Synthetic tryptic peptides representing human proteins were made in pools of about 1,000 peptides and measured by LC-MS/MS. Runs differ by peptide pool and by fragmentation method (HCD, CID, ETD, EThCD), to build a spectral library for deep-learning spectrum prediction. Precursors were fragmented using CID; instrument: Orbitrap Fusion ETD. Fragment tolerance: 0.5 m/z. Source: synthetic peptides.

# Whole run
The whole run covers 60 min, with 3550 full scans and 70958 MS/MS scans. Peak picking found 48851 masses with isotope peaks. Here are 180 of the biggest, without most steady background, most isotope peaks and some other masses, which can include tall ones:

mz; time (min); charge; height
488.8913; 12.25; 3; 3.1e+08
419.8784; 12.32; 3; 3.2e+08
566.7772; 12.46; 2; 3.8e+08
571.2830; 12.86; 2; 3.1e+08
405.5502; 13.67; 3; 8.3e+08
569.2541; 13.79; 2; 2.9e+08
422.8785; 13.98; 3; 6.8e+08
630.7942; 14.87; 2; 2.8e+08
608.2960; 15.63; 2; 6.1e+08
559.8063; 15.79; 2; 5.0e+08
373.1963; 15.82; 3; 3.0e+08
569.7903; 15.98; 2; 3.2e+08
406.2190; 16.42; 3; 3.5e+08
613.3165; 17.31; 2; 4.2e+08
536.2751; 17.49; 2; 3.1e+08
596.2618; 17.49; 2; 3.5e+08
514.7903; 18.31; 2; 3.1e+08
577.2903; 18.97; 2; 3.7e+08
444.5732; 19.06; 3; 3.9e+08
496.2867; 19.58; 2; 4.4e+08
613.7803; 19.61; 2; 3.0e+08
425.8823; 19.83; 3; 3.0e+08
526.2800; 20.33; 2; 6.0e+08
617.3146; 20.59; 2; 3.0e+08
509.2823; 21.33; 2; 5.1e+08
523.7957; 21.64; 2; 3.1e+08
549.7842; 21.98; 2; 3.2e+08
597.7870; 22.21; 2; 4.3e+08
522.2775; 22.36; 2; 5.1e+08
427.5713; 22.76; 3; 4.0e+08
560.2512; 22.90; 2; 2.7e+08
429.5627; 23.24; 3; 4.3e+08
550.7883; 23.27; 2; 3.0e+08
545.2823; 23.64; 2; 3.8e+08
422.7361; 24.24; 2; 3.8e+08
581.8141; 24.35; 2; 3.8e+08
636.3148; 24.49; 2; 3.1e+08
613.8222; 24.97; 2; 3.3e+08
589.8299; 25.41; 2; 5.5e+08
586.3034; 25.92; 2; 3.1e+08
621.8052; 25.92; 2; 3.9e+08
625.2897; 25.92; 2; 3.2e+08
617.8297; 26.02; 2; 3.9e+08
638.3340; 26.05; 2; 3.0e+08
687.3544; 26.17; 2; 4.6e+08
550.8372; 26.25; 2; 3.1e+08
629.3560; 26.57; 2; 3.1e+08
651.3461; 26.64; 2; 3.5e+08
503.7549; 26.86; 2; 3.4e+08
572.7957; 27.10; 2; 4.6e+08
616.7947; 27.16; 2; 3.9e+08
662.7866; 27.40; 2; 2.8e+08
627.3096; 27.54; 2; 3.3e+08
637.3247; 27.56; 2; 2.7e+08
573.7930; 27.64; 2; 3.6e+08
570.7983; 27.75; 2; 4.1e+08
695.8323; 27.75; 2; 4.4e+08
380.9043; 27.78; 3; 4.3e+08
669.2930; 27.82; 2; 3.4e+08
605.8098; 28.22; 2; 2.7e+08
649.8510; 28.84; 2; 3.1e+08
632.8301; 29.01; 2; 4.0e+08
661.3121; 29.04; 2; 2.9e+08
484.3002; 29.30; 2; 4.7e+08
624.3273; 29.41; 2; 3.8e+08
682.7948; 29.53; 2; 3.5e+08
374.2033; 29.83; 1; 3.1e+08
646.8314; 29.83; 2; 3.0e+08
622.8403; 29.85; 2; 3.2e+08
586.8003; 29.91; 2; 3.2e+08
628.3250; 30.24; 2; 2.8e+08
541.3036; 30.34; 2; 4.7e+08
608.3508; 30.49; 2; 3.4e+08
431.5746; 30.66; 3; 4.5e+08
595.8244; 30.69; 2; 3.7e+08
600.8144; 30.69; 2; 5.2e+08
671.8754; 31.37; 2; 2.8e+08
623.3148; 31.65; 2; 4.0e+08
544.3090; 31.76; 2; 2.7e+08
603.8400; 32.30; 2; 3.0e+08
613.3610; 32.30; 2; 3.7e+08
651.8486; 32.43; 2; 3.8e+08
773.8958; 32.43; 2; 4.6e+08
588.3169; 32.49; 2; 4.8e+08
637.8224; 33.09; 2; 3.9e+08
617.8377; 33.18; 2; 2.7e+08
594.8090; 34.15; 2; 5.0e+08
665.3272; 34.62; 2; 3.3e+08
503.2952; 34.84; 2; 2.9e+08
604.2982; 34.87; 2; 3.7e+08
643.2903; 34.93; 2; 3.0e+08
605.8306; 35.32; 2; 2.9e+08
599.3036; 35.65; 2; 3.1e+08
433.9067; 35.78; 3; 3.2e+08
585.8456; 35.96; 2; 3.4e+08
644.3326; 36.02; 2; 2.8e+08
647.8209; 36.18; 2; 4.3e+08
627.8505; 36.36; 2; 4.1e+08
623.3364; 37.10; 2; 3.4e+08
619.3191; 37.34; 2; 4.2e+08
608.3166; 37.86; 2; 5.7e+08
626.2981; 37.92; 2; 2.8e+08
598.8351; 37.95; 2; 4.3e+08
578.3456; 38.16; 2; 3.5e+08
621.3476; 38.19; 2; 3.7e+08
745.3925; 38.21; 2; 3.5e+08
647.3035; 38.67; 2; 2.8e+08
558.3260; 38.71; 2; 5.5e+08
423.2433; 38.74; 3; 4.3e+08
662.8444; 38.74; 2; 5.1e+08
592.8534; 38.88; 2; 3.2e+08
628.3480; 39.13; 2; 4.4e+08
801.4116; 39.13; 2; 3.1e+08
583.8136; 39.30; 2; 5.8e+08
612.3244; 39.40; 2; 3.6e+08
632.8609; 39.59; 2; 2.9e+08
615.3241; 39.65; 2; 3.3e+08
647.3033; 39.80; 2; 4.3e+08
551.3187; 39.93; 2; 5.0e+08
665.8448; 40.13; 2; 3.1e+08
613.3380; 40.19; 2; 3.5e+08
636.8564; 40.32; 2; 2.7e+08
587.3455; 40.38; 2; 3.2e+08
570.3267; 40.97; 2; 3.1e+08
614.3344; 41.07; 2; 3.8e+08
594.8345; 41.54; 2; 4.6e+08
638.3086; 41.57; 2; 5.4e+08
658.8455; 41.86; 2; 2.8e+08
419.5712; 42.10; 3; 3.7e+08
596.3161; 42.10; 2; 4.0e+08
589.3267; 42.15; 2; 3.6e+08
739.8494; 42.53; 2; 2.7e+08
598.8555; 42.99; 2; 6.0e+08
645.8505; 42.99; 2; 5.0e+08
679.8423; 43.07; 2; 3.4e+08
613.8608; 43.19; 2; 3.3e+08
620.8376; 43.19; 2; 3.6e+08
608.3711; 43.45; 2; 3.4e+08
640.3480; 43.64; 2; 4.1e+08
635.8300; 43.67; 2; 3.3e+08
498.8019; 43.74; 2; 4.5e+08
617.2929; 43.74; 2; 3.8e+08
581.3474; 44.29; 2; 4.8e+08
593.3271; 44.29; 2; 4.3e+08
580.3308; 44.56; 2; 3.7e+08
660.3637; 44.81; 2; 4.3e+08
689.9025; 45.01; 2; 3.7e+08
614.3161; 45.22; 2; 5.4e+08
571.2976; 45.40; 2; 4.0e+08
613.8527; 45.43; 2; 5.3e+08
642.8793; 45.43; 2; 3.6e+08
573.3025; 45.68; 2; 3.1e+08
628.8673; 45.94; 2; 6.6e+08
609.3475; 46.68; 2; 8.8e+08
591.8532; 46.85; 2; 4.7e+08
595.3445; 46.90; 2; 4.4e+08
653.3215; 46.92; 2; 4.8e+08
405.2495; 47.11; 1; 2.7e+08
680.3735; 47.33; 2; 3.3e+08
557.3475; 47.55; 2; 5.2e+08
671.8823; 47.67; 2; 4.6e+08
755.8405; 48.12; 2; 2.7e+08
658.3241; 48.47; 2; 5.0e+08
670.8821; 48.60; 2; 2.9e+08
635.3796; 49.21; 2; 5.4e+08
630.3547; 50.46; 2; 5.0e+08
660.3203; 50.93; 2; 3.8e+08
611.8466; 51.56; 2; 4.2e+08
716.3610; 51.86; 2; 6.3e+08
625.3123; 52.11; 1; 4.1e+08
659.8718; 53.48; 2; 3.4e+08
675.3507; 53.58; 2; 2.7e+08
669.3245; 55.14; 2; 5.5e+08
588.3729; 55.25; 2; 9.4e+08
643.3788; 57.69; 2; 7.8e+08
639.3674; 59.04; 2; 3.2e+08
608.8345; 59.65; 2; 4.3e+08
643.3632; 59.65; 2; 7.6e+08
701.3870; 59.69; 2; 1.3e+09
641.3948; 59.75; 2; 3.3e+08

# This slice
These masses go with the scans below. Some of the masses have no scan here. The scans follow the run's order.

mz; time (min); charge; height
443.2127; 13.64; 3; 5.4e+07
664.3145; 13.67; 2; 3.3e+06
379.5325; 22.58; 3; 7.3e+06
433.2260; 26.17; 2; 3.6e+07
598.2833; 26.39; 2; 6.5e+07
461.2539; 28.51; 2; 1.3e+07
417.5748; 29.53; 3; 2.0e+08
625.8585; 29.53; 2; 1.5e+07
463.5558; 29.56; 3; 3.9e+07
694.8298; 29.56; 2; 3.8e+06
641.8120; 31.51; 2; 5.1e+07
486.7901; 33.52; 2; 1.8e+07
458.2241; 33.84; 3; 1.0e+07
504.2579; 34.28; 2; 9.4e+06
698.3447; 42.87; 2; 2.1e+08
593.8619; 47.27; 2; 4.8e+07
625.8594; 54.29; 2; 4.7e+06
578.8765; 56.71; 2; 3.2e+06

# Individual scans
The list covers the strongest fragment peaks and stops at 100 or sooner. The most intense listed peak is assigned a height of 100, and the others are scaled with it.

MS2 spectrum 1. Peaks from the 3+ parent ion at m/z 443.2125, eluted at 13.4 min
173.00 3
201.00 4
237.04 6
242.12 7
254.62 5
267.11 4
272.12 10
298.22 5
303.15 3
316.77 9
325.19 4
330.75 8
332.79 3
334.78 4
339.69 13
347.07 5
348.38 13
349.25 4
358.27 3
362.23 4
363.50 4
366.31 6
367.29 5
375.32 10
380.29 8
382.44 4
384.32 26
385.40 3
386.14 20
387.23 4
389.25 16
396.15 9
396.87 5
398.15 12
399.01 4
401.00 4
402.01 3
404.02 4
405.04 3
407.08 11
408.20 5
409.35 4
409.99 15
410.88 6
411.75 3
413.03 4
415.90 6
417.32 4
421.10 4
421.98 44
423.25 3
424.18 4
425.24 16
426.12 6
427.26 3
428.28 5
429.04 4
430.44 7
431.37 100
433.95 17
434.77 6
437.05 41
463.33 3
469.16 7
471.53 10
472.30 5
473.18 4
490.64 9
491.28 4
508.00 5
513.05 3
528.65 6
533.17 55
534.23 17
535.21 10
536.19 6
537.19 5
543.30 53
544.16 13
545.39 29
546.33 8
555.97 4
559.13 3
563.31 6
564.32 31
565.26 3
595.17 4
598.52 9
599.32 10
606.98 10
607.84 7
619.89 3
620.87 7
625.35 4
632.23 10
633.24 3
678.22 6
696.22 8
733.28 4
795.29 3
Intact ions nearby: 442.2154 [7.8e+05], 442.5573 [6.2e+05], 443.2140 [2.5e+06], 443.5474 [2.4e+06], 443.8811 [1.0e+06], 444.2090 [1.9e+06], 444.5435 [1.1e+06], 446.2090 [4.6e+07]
Proposed peptides:
1) PLHC[+57.0215]STVM[+15.9949]NPR	strong
2) LHPTDGSSGQNSK	very weak
More than one peptide fits the precursor and some of the fragments.
Annotated peaks (first sequence):
mz,ion
272.12,y2
316.77,y5^2
339.69,b6-H2O^2
386.14,y3
387.23,y3 iso1
389.25,b7-H2O^2
398.15,b7^2
437.05,prec-H2O^3
471.53,b8^2
490.64,y8^2
533.17,y4
534.23,y4 iso1
595.17,b5
632.23,y5
633.24,y5 iso1
696.22,b6
733.28,y6
795.29,b7

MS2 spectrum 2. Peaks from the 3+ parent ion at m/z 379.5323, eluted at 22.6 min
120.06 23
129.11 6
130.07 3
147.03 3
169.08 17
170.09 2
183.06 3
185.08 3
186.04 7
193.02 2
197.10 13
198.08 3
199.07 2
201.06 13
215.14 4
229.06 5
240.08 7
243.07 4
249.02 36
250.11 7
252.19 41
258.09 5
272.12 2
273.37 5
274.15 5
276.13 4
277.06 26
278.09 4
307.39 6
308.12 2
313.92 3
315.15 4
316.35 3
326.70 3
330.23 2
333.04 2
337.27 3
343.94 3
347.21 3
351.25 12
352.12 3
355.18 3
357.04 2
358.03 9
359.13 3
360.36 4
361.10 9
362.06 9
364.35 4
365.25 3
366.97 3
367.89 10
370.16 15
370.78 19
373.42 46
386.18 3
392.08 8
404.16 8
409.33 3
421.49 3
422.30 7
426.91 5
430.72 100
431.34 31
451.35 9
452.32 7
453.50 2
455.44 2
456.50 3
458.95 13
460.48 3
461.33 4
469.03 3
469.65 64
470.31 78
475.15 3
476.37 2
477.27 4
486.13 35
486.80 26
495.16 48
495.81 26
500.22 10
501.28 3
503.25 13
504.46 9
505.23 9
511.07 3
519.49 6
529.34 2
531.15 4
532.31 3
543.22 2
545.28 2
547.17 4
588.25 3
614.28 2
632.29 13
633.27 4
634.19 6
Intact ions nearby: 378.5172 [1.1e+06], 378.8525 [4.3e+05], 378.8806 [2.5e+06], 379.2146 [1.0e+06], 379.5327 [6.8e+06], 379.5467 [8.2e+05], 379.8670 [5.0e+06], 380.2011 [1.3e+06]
Proposed peptides:
1) M[+15.9949]ENLESRLK at M+1	strong
2) M[+15.9949]EN[+0.9840]LESRLK	very weak
The extra dalton could be deamidation or an isotope peak.
Annotated peaks (first sequence):
mz,ion
120.06,a1
147.03,y1
249.02,a2
252.19,y4^2
277.06,b2
361.10,b6^2
430.72,y7^2
495.16,b8^2 or y8^2
503.25,y4
632.29,y5

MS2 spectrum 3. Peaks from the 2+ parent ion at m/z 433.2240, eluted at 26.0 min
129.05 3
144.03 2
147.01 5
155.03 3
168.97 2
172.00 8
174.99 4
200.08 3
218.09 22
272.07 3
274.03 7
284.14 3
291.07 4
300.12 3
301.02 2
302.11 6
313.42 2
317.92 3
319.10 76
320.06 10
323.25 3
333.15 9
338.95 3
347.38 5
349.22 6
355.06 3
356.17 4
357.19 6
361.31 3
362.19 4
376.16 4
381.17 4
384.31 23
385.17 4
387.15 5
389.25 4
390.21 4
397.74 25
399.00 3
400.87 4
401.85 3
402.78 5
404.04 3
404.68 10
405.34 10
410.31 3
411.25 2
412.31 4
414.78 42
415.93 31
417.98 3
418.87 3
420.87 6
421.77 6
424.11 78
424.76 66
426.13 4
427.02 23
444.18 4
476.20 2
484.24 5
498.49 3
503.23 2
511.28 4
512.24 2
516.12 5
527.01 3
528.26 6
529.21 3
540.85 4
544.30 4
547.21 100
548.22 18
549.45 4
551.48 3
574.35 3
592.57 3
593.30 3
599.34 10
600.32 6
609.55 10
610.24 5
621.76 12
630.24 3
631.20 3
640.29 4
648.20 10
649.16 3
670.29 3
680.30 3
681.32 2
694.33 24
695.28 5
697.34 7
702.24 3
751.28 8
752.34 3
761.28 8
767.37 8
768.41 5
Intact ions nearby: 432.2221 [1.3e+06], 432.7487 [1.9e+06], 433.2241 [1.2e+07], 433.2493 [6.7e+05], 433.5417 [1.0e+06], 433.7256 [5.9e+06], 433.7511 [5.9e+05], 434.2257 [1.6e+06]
Proposed peptides:
1) NGFLTDAK	very strong
Annotated peaks:
mz,ion
129.05,y1-H2O
144.03,a2
147.01,y1
155.03,b2-NH3
172.00,b2
200.08,y2-H2O
218.09,y2
291.07,a3
302.11,b3-NH3
319.10,b3
333.15,y3
424.11,prec-H2O^2
547.21,y5
548.22,y5 iso1
630.24,b6-H2O
631.20,b6-NH3
648.20,b6
649.16,b6 iso1
694.33,y6
695.28,y6 iso1
702.24,b7-NH3

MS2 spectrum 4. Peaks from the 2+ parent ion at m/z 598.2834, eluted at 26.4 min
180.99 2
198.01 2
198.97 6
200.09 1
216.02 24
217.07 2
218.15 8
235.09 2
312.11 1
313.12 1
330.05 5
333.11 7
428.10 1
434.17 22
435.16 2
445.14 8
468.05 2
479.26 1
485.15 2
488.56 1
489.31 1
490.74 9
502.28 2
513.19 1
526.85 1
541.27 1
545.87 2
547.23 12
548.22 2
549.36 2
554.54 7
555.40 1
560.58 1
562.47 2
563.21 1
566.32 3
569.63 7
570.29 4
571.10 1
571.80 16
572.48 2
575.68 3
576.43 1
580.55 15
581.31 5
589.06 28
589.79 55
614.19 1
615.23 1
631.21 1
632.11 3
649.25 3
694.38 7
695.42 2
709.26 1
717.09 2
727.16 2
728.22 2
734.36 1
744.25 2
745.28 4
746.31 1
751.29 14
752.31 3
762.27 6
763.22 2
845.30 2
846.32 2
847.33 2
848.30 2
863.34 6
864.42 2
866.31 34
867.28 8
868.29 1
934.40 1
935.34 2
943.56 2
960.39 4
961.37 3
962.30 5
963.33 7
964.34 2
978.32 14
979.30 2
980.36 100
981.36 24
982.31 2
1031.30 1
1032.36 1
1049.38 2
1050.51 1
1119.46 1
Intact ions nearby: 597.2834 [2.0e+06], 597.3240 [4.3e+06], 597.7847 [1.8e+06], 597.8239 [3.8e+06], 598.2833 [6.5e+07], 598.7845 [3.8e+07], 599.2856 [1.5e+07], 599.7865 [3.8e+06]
Against scan 3, this peptide measures about 330.12 Da heavier. The peaks in common include scan 3's y2, y3, y5 and y6. Moved by the same mass: scan 3's b3 to 649.25 (b6 here), b6 to 978.32 (b9 here).
Proposed peptides:
1) SQNN[+0.9840]GFLTDAK	very strong
Annotated peaks:
mz,ion
198.97,b2-NH3
216.02,b2
218.15,y2
330.05,b3
333.11,y3
434.17,y4
435.16,y4 iso1
445.14,b4
485.15,b5-NH3
490.74,y9^2
547.23,y5
548.22,y5 iso1
589.06,prec-H2O^2
632.11,b6-NH3
649.25,b6
694.38,y6
695.42,y6 iso1
745.28,b7-NH3
746.31,b7-NH3 iso1
751.29,y7
752.31,y7 iso1
762.27,b7
763.22,b7 iso1
863.34,b8
864.42,b8 iso1
866.31,y8
867.28,y8 iso1
960.39,b9-H2O
962.30,y9-H2O
963.33,y9-NH3
964.34,y9-NH3 iso1
978.32,b9
979.30,b9 iso1
980.36,y9
981.36,y9 iso1
1049.38,b10
1050.51,b10 iso1

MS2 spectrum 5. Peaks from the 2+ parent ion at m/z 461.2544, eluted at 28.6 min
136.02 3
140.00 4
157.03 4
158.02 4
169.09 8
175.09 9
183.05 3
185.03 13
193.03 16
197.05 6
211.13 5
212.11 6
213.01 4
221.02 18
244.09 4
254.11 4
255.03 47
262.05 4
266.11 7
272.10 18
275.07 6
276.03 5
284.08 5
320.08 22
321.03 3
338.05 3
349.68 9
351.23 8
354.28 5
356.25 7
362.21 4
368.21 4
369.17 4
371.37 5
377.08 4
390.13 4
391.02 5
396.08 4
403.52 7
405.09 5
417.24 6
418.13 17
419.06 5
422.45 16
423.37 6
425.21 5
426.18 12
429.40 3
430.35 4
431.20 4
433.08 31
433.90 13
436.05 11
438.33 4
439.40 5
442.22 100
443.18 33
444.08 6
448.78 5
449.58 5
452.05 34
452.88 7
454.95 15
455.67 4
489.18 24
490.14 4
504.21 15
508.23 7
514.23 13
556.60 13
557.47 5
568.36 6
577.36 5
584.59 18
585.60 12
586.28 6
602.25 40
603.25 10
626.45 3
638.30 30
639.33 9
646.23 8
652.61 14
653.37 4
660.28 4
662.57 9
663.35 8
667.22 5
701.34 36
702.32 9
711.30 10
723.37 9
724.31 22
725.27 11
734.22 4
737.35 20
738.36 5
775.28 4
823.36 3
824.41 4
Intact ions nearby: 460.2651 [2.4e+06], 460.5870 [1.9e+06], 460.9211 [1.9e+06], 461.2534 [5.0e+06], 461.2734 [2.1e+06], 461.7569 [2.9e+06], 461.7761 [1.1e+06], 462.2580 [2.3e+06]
Proposed peptides: no confident match

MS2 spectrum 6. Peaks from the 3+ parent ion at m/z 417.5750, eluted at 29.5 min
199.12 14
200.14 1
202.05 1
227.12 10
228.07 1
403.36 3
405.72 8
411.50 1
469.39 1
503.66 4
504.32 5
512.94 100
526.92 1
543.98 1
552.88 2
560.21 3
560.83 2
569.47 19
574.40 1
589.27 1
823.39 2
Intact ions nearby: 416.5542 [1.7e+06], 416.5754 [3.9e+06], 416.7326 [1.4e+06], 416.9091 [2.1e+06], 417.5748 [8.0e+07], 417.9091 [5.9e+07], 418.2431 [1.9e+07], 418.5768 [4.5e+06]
Proposed peptides:
1) LLSNPHTLLDK	very strong
Annotated peaks:
mz,ion
199.12,a2
227.12,b2
403.36,y7-H2O^2
503.66,y9-H2O^2
512.94,y9^2
560.21,y10-H2O^2
569.47,y10^2
589.27,y5
823.39,y7

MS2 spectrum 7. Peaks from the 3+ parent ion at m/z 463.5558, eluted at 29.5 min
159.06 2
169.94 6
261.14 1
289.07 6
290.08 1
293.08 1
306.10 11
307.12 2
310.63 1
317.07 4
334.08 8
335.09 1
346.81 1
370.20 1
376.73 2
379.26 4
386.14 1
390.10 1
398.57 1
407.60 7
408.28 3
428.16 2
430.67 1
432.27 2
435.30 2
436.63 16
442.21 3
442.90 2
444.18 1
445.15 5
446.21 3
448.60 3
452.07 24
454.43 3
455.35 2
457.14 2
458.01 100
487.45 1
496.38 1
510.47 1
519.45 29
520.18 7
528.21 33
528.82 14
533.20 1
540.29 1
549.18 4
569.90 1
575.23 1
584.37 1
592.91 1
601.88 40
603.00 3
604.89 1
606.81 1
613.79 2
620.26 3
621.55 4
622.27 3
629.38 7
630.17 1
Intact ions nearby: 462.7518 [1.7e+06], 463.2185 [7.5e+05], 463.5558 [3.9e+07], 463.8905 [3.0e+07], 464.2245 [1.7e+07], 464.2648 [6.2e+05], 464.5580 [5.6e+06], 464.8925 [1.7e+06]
Proposed peptides:
1) WFQLGHSM[+15.9949]NPR	very strong
Annotated peaks:
mz,ion
306.10,a2
334.08,b2
379.26,y6^2
445.15,b3-NH3
519.45,y9-H2O^2
528.21,y9^2
601.88,y10^2
620.26,y5

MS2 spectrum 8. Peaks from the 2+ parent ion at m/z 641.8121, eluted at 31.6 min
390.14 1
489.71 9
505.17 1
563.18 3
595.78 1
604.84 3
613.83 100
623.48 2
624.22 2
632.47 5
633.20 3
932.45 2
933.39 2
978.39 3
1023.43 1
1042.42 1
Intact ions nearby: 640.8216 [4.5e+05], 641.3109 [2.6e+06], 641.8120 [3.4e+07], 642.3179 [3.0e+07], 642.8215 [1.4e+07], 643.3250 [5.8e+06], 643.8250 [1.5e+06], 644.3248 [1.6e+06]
Proposed peptides: none found

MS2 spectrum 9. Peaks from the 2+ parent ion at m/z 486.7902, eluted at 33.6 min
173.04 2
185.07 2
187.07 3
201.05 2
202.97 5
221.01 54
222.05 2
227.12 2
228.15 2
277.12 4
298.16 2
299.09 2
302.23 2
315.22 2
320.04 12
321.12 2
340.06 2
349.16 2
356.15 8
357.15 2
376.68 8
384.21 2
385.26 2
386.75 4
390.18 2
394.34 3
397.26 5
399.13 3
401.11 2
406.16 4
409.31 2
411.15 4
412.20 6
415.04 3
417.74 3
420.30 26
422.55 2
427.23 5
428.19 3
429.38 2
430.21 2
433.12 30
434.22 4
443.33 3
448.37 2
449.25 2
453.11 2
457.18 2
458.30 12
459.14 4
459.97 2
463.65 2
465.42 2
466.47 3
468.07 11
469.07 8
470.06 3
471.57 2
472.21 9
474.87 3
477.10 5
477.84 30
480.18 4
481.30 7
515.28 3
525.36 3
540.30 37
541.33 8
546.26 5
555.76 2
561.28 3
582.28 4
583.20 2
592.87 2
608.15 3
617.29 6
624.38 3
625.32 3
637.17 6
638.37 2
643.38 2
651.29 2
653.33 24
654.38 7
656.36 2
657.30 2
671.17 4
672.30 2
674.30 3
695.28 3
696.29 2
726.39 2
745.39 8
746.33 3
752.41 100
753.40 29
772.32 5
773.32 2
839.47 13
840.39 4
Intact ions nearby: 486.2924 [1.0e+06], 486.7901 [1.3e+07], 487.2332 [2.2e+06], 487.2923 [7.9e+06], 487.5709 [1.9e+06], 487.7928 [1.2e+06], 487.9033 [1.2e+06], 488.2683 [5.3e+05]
Proposed peptides:
1) KAGVAILVSD	very strong
Annotated peaks:
mz,ion
202.97,y2-H2O
221.01,y2
320.04,y3
356.15,b4
357.15,b4 iso1
420.30,b9^2
427.23,b5
433.12,y4
434.22,y4 iso1
477.84,prec-H2O^2
540.30,b6
541.33,b6 iso1
546.26,y5
617.29,y6
653.33,b7
654.38,b7 iso1
752.41,b8
753.40,b8 iso1
839.47,b9
840.39,b9 iso1

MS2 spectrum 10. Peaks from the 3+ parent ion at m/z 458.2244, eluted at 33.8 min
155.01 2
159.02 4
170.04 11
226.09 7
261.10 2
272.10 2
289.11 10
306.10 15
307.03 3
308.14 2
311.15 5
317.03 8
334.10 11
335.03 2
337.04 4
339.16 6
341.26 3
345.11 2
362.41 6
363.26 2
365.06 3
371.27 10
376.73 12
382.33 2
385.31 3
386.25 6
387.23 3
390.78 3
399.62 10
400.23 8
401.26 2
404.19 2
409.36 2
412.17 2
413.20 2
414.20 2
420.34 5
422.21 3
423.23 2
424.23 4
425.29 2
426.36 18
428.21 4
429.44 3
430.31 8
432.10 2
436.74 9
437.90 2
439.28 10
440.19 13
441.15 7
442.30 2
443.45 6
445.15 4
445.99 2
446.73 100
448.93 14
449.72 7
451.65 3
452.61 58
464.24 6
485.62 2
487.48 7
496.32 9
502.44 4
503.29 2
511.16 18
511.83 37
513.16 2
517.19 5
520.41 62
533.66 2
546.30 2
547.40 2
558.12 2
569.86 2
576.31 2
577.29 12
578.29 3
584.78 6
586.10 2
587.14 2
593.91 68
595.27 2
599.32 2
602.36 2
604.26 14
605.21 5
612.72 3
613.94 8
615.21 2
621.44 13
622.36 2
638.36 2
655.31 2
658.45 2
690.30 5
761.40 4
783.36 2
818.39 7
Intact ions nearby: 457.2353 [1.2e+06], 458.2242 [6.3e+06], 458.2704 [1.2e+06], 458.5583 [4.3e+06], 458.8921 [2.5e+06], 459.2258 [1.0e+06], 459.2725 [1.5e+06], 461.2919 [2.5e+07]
Against scan 7, the neutral mass is about 15.99 Da lighter. The peaks in common include that scan's b2. Moved by the same mass, divided by the ion's charge: scan 7's y5 to 604.26, y6^2 to 371.27, y9^2 to 520.41, y10^2 to 593.91.
Proposed peptides:
1) WFQLGHSMNPR	very strong
Annotated peaks:
mz,ion
272.10,y2
306.10,a2
334.10,b2
371.27,y6^2
386.25,y3
399.62,y7^2
452.61,prec-H2O^3
517.19,y4
520.41,y9^2
593.91,y10^2
604.26,y5
605.21,y5 iso1

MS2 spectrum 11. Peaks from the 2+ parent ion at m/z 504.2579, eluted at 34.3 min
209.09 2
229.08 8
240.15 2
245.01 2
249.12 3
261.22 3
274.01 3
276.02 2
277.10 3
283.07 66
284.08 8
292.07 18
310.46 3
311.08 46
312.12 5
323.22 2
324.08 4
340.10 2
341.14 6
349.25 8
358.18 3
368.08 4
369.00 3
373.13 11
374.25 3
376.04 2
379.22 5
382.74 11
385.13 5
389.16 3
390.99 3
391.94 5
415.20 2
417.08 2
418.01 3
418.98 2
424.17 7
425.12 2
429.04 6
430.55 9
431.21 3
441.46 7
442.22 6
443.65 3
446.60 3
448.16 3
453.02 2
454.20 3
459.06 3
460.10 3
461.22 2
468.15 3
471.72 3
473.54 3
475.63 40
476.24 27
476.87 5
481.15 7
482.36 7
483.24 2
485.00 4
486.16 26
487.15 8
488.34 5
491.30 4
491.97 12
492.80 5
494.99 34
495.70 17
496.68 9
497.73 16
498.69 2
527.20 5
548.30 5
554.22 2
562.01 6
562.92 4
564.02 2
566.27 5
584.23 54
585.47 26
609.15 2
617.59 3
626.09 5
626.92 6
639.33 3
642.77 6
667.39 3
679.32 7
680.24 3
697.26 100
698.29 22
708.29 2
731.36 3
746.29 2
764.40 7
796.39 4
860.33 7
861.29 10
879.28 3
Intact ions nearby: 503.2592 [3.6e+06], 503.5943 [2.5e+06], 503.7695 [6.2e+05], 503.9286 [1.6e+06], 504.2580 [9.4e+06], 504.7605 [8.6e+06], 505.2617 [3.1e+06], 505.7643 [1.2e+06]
Proposed peptides:
1) FYIGWGHK	very strong
Annotated peaks:
mz,ion
283.07,a2
311.08,b2
324.08,y3-NH3
341.14,y3
349.25,y6^2
424.17,b3
425.12,b3 iso1
430.55,y7^2
481.15,b4
494.99,prec-H2O^2
527.20,y4
584.23,y5
697.26,y6
698.29,y6 iso1
860.33,y7
861.29,b7

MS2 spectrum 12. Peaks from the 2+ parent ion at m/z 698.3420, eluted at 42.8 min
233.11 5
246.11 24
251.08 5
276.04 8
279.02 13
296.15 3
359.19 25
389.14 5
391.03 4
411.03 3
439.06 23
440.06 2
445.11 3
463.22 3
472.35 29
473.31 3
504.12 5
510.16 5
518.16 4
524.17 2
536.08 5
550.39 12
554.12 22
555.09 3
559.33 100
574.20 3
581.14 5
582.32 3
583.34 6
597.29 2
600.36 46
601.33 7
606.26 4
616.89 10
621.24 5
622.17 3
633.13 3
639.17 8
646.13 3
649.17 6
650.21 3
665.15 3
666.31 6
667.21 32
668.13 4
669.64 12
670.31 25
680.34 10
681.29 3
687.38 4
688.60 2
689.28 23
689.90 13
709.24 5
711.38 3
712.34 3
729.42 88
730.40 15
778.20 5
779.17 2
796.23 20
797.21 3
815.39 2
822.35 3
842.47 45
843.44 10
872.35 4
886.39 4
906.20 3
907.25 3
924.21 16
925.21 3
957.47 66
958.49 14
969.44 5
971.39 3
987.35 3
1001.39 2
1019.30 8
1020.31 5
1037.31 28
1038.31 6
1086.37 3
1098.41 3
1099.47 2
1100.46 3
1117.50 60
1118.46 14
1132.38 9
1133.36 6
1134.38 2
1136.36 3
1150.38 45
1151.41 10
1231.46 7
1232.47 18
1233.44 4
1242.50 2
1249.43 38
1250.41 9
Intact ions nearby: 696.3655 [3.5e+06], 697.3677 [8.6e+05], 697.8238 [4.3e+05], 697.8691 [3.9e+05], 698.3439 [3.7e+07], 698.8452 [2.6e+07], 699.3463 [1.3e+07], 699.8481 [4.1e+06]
Proposed peptides:
1) YDC[+57.0215]DLEQLIVK	very strong
Annotated peaks:
mz,ion
246.11,y2
251.08,a2
279.02,b2
359.19,y3
411.03,a3
439.06,b3
440.06,b3 iso1
472.35,y4
473.31,y4 iso1
536.08,b4-H2O
550.39,y9-H2O^2
554.12,b4
555.09,b4 iso1
559.33,y9^2
583.34,y5-NH3
600.36,y5
601.33,y5 iso1
616.89,y10^2
639.17,a5
649.17,b5-H2O
650.21,b5-H2O iso1
667.21,b5
668.13,b5 iso1
689.28,prec-H2O^2
711.38,y6-H2O
729.42,y6
730.40,y6 iso1
778.20,b6-H2O
779.17,b6-H2O iso1
796.23,b6
797.21,b6 iso1
842.47,y7
843.44,y7 iso1
906.20,b7-H2O
924.21,b7
925.21,b7 iso1
957.47,y8
958.49,y8 iso1
1019.30,b8-H2O
1037.31,b8
1038.31,b8 iso1
1100.46,y9-NH3
1117.50,y9
1118.46,y9 iso1
1132.38,b9-H2O
1150.38,b9
1151.41,b9 iso1
1231.46,b10-H2O
1232.47,y10 or b10-NH3
1249.43,b10
1250.41,b10 iso1

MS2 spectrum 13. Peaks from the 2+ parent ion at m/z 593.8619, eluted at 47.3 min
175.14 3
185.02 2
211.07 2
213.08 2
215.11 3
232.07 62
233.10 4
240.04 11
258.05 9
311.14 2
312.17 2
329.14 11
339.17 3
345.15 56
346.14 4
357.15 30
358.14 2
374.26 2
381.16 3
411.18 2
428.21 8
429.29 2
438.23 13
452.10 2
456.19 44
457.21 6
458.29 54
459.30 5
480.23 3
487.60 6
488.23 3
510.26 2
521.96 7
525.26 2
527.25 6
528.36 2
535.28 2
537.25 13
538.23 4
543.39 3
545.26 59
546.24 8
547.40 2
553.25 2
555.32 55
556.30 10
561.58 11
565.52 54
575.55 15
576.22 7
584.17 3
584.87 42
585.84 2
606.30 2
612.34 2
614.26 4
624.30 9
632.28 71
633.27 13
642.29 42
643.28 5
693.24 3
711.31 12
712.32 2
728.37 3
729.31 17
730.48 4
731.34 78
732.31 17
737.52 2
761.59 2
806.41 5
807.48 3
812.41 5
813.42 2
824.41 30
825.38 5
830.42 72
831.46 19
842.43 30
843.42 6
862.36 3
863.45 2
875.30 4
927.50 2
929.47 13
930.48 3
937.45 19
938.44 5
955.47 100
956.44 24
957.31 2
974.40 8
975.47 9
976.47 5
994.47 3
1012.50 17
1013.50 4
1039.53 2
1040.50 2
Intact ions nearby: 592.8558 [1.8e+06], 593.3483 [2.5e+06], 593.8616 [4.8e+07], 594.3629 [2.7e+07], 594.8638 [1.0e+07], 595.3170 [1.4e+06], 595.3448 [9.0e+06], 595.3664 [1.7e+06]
Proposed peptides:
1) GSLVVVSSLLGR	very strong
Annotated peaks:
mz,ion
175.14,y1
215.11,y2-NH3
232.07,y2
240.04,b3-H2O
258.05,b3
329.14,a4
339.17,b4-H2O
345.15,y3
357.15,b4
358.14,b4 iso1
428.21,a5
438.23,b5-H2O
456.19,b5
457.21,b5 iso1
458.29,y4
459.30,y4 iso1
537.25,b6-H2O
538.23,b6-H2O iso1
545.26,y5
546.24,y5 iso1
555.32,b6
556.30,b6 iso1
565.52,y11^2
584.87,prec-H2O^2
624.30,b7-H2O
632.28,y6
633.27,y6 iso1
642.29,b7
643.28,b7 iso1
711.31,b8-H2O
712.32,b8-H2O iso1
729.31,b8
730.48,b8 iso1
731.34,y7
732.31,y7 iso1
812.41,y8-H2O
824.41,b9-H2O
825.38,b9-H2O iso1
830.42,y8
831.46,y8 iso1
842.43,b9
843.42,b9 iso1
929.47,y9
930.48,y9 iso1
937.45,b10-H2O
938.44,b10-H2O iso1
955.47,b10
956.44,b10 iso1
994.47,b11-H2O
1012.50,b11
1013.50,b11 iso1

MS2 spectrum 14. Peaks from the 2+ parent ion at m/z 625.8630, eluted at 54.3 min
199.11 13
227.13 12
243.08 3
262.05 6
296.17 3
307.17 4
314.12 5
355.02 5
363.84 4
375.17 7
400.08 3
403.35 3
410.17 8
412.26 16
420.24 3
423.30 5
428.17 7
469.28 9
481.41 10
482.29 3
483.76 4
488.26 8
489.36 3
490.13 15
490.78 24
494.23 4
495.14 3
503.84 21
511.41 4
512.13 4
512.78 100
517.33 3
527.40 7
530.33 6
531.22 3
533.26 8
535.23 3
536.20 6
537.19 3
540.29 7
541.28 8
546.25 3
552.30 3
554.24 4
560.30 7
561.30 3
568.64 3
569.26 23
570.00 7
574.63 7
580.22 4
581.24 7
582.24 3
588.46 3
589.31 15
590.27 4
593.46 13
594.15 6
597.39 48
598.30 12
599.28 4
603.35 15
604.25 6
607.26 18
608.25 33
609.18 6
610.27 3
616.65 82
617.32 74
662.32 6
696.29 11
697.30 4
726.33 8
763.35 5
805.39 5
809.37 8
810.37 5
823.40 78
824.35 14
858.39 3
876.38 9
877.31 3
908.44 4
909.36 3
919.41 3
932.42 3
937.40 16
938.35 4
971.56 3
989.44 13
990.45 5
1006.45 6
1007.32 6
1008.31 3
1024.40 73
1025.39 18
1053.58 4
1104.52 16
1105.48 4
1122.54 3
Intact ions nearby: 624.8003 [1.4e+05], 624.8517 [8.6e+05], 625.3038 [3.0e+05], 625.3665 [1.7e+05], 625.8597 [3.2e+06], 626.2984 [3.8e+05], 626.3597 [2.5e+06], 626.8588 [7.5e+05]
The same neutral mass as scan 6, at another charge, but 25 min later. Shared peaks include that scan's b2, y5, y7, y9^2 and y10^2.
Proposed peptides:
1) LLSNPHTLLDK	strong
Annotated peaks:
mz,ion
199.11,a2
227.13,b2
262.05,y2
296.17,b3-H2O
314.12,b3
375.17,y3
400.08,a4
410.17,b4-H2O
412.26,y7^2
428.17,b4
469.28,y8^2
488.26,y4
489.36,y4 iso1
503.84,y9-H2O^2
512.78,y9^2
569.26,y10^2
589.31,y5
590.27,y5 iso1
616.65,prec-H2O^2
662.32,b6
726.33,y6
763.35,b7
805.39,y7-H2O
823.40,y7
824.35,y7 iso1
858.39,b8-H2O
876.38,b8
877.31,b8 iso1
919.41,y8-H2O
937.40,y8
938.35,y8 iso1
971.56,b9-H2O
989.44,b9
990.45,b9 iso1
1006.45,y9-H2O
1024.40,y9
1025.39,y9 iso1
1104.52,b10
1105.48,b10 iso1

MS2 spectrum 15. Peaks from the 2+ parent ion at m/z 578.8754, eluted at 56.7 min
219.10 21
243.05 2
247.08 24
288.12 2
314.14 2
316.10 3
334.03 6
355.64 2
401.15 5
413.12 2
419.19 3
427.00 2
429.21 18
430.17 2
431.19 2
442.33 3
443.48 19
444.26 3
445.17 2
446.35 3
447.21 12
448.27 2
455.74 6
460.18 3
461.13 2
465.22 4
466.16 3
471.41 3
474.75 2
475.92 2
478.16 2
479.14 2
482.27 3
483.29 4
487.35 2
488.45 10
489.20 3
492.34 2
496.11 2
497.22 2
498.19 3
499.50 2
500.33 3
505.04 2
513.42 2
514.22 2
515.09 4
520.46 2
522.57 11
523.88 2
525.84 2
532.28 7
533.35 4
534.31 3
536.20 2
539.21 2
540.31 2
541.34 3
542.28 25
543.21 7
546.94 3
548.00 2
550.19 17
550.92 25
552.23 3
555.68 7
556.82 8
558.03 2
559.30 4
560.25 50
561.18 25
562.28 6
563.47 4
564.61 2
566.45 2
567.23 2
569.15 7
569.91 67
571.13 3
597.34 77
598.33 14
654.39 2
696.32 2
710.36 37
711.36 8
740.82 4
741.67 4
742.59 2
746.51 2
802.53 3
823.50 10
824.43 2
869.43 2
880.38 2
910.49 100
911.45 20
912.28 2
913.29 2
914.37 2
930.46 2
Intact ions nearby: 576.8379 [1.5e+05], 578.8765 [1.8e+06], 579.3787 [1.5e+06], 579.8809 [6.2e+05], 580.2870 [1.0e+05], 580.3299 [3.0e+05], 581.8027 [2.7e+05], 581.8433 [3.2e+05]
Proposed peptides:
1) FVSILPVILR	very strong
Annotated peaks:
mz,ion
219.10,a2
247.08,b2
288.12,y2
316.10,b3-H2O
334.03,b3
401.15,y3
419.19,a4
429.21,b4-H2O
430.17,b4-H2O iso1
447.21,b4
448.27,b4 iso1
482.27,y4-H2O
483.29,y4-NH3
500.33,y4
542.28,b5-H2O
543.21,b5-H2O iso1
560.25,b5
561.18,b5 iso1
569.91,prec-H2O^2
597.34,y5
598.33,y5 iso1
710.36,y6
711.36,y6 iso1
823.50,y7
824.43,y7 iso1
910.49,y8
911.45,y8 iso1

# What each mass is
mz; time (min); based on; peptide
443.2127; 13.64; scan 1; PLHC[+57.0215]STVM[+15.9949]NPR
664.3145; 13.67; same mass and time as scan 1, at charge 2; PLHC[+57.0215]STVM[+15.9949]NPR
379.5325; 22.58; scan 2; M[+15.9949]ENLESRLK at M+1
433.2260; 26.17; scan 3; NGFLTDAK
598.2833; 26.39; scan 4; SQNN[+0.9840]GFLTDAK
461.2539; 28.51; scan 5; not assigned
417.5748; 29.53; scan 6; LLSNPHTLLDK
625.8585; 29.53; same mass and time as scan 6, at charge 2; LLSNPHTLLDK
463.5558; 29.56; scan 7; WFQLGHSM[+15.9949]NPR
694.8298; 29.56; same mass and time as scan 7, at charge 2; WFQLGHSM[+15.9949]NPR
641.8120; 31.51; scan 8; not assigned
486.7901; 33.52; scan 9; KAGVAILVSD
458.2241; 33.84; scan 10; WFQLGHSMNPR
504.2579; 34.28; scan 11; FYIGWGHK
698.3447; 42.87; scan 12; YDC[+57.0215]DLEQLIVK
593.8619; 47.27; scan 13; GSLVVVSSLLGR
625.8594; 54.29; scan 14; LLSNPHTLLDK
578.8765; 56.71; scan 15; FVSILPVILR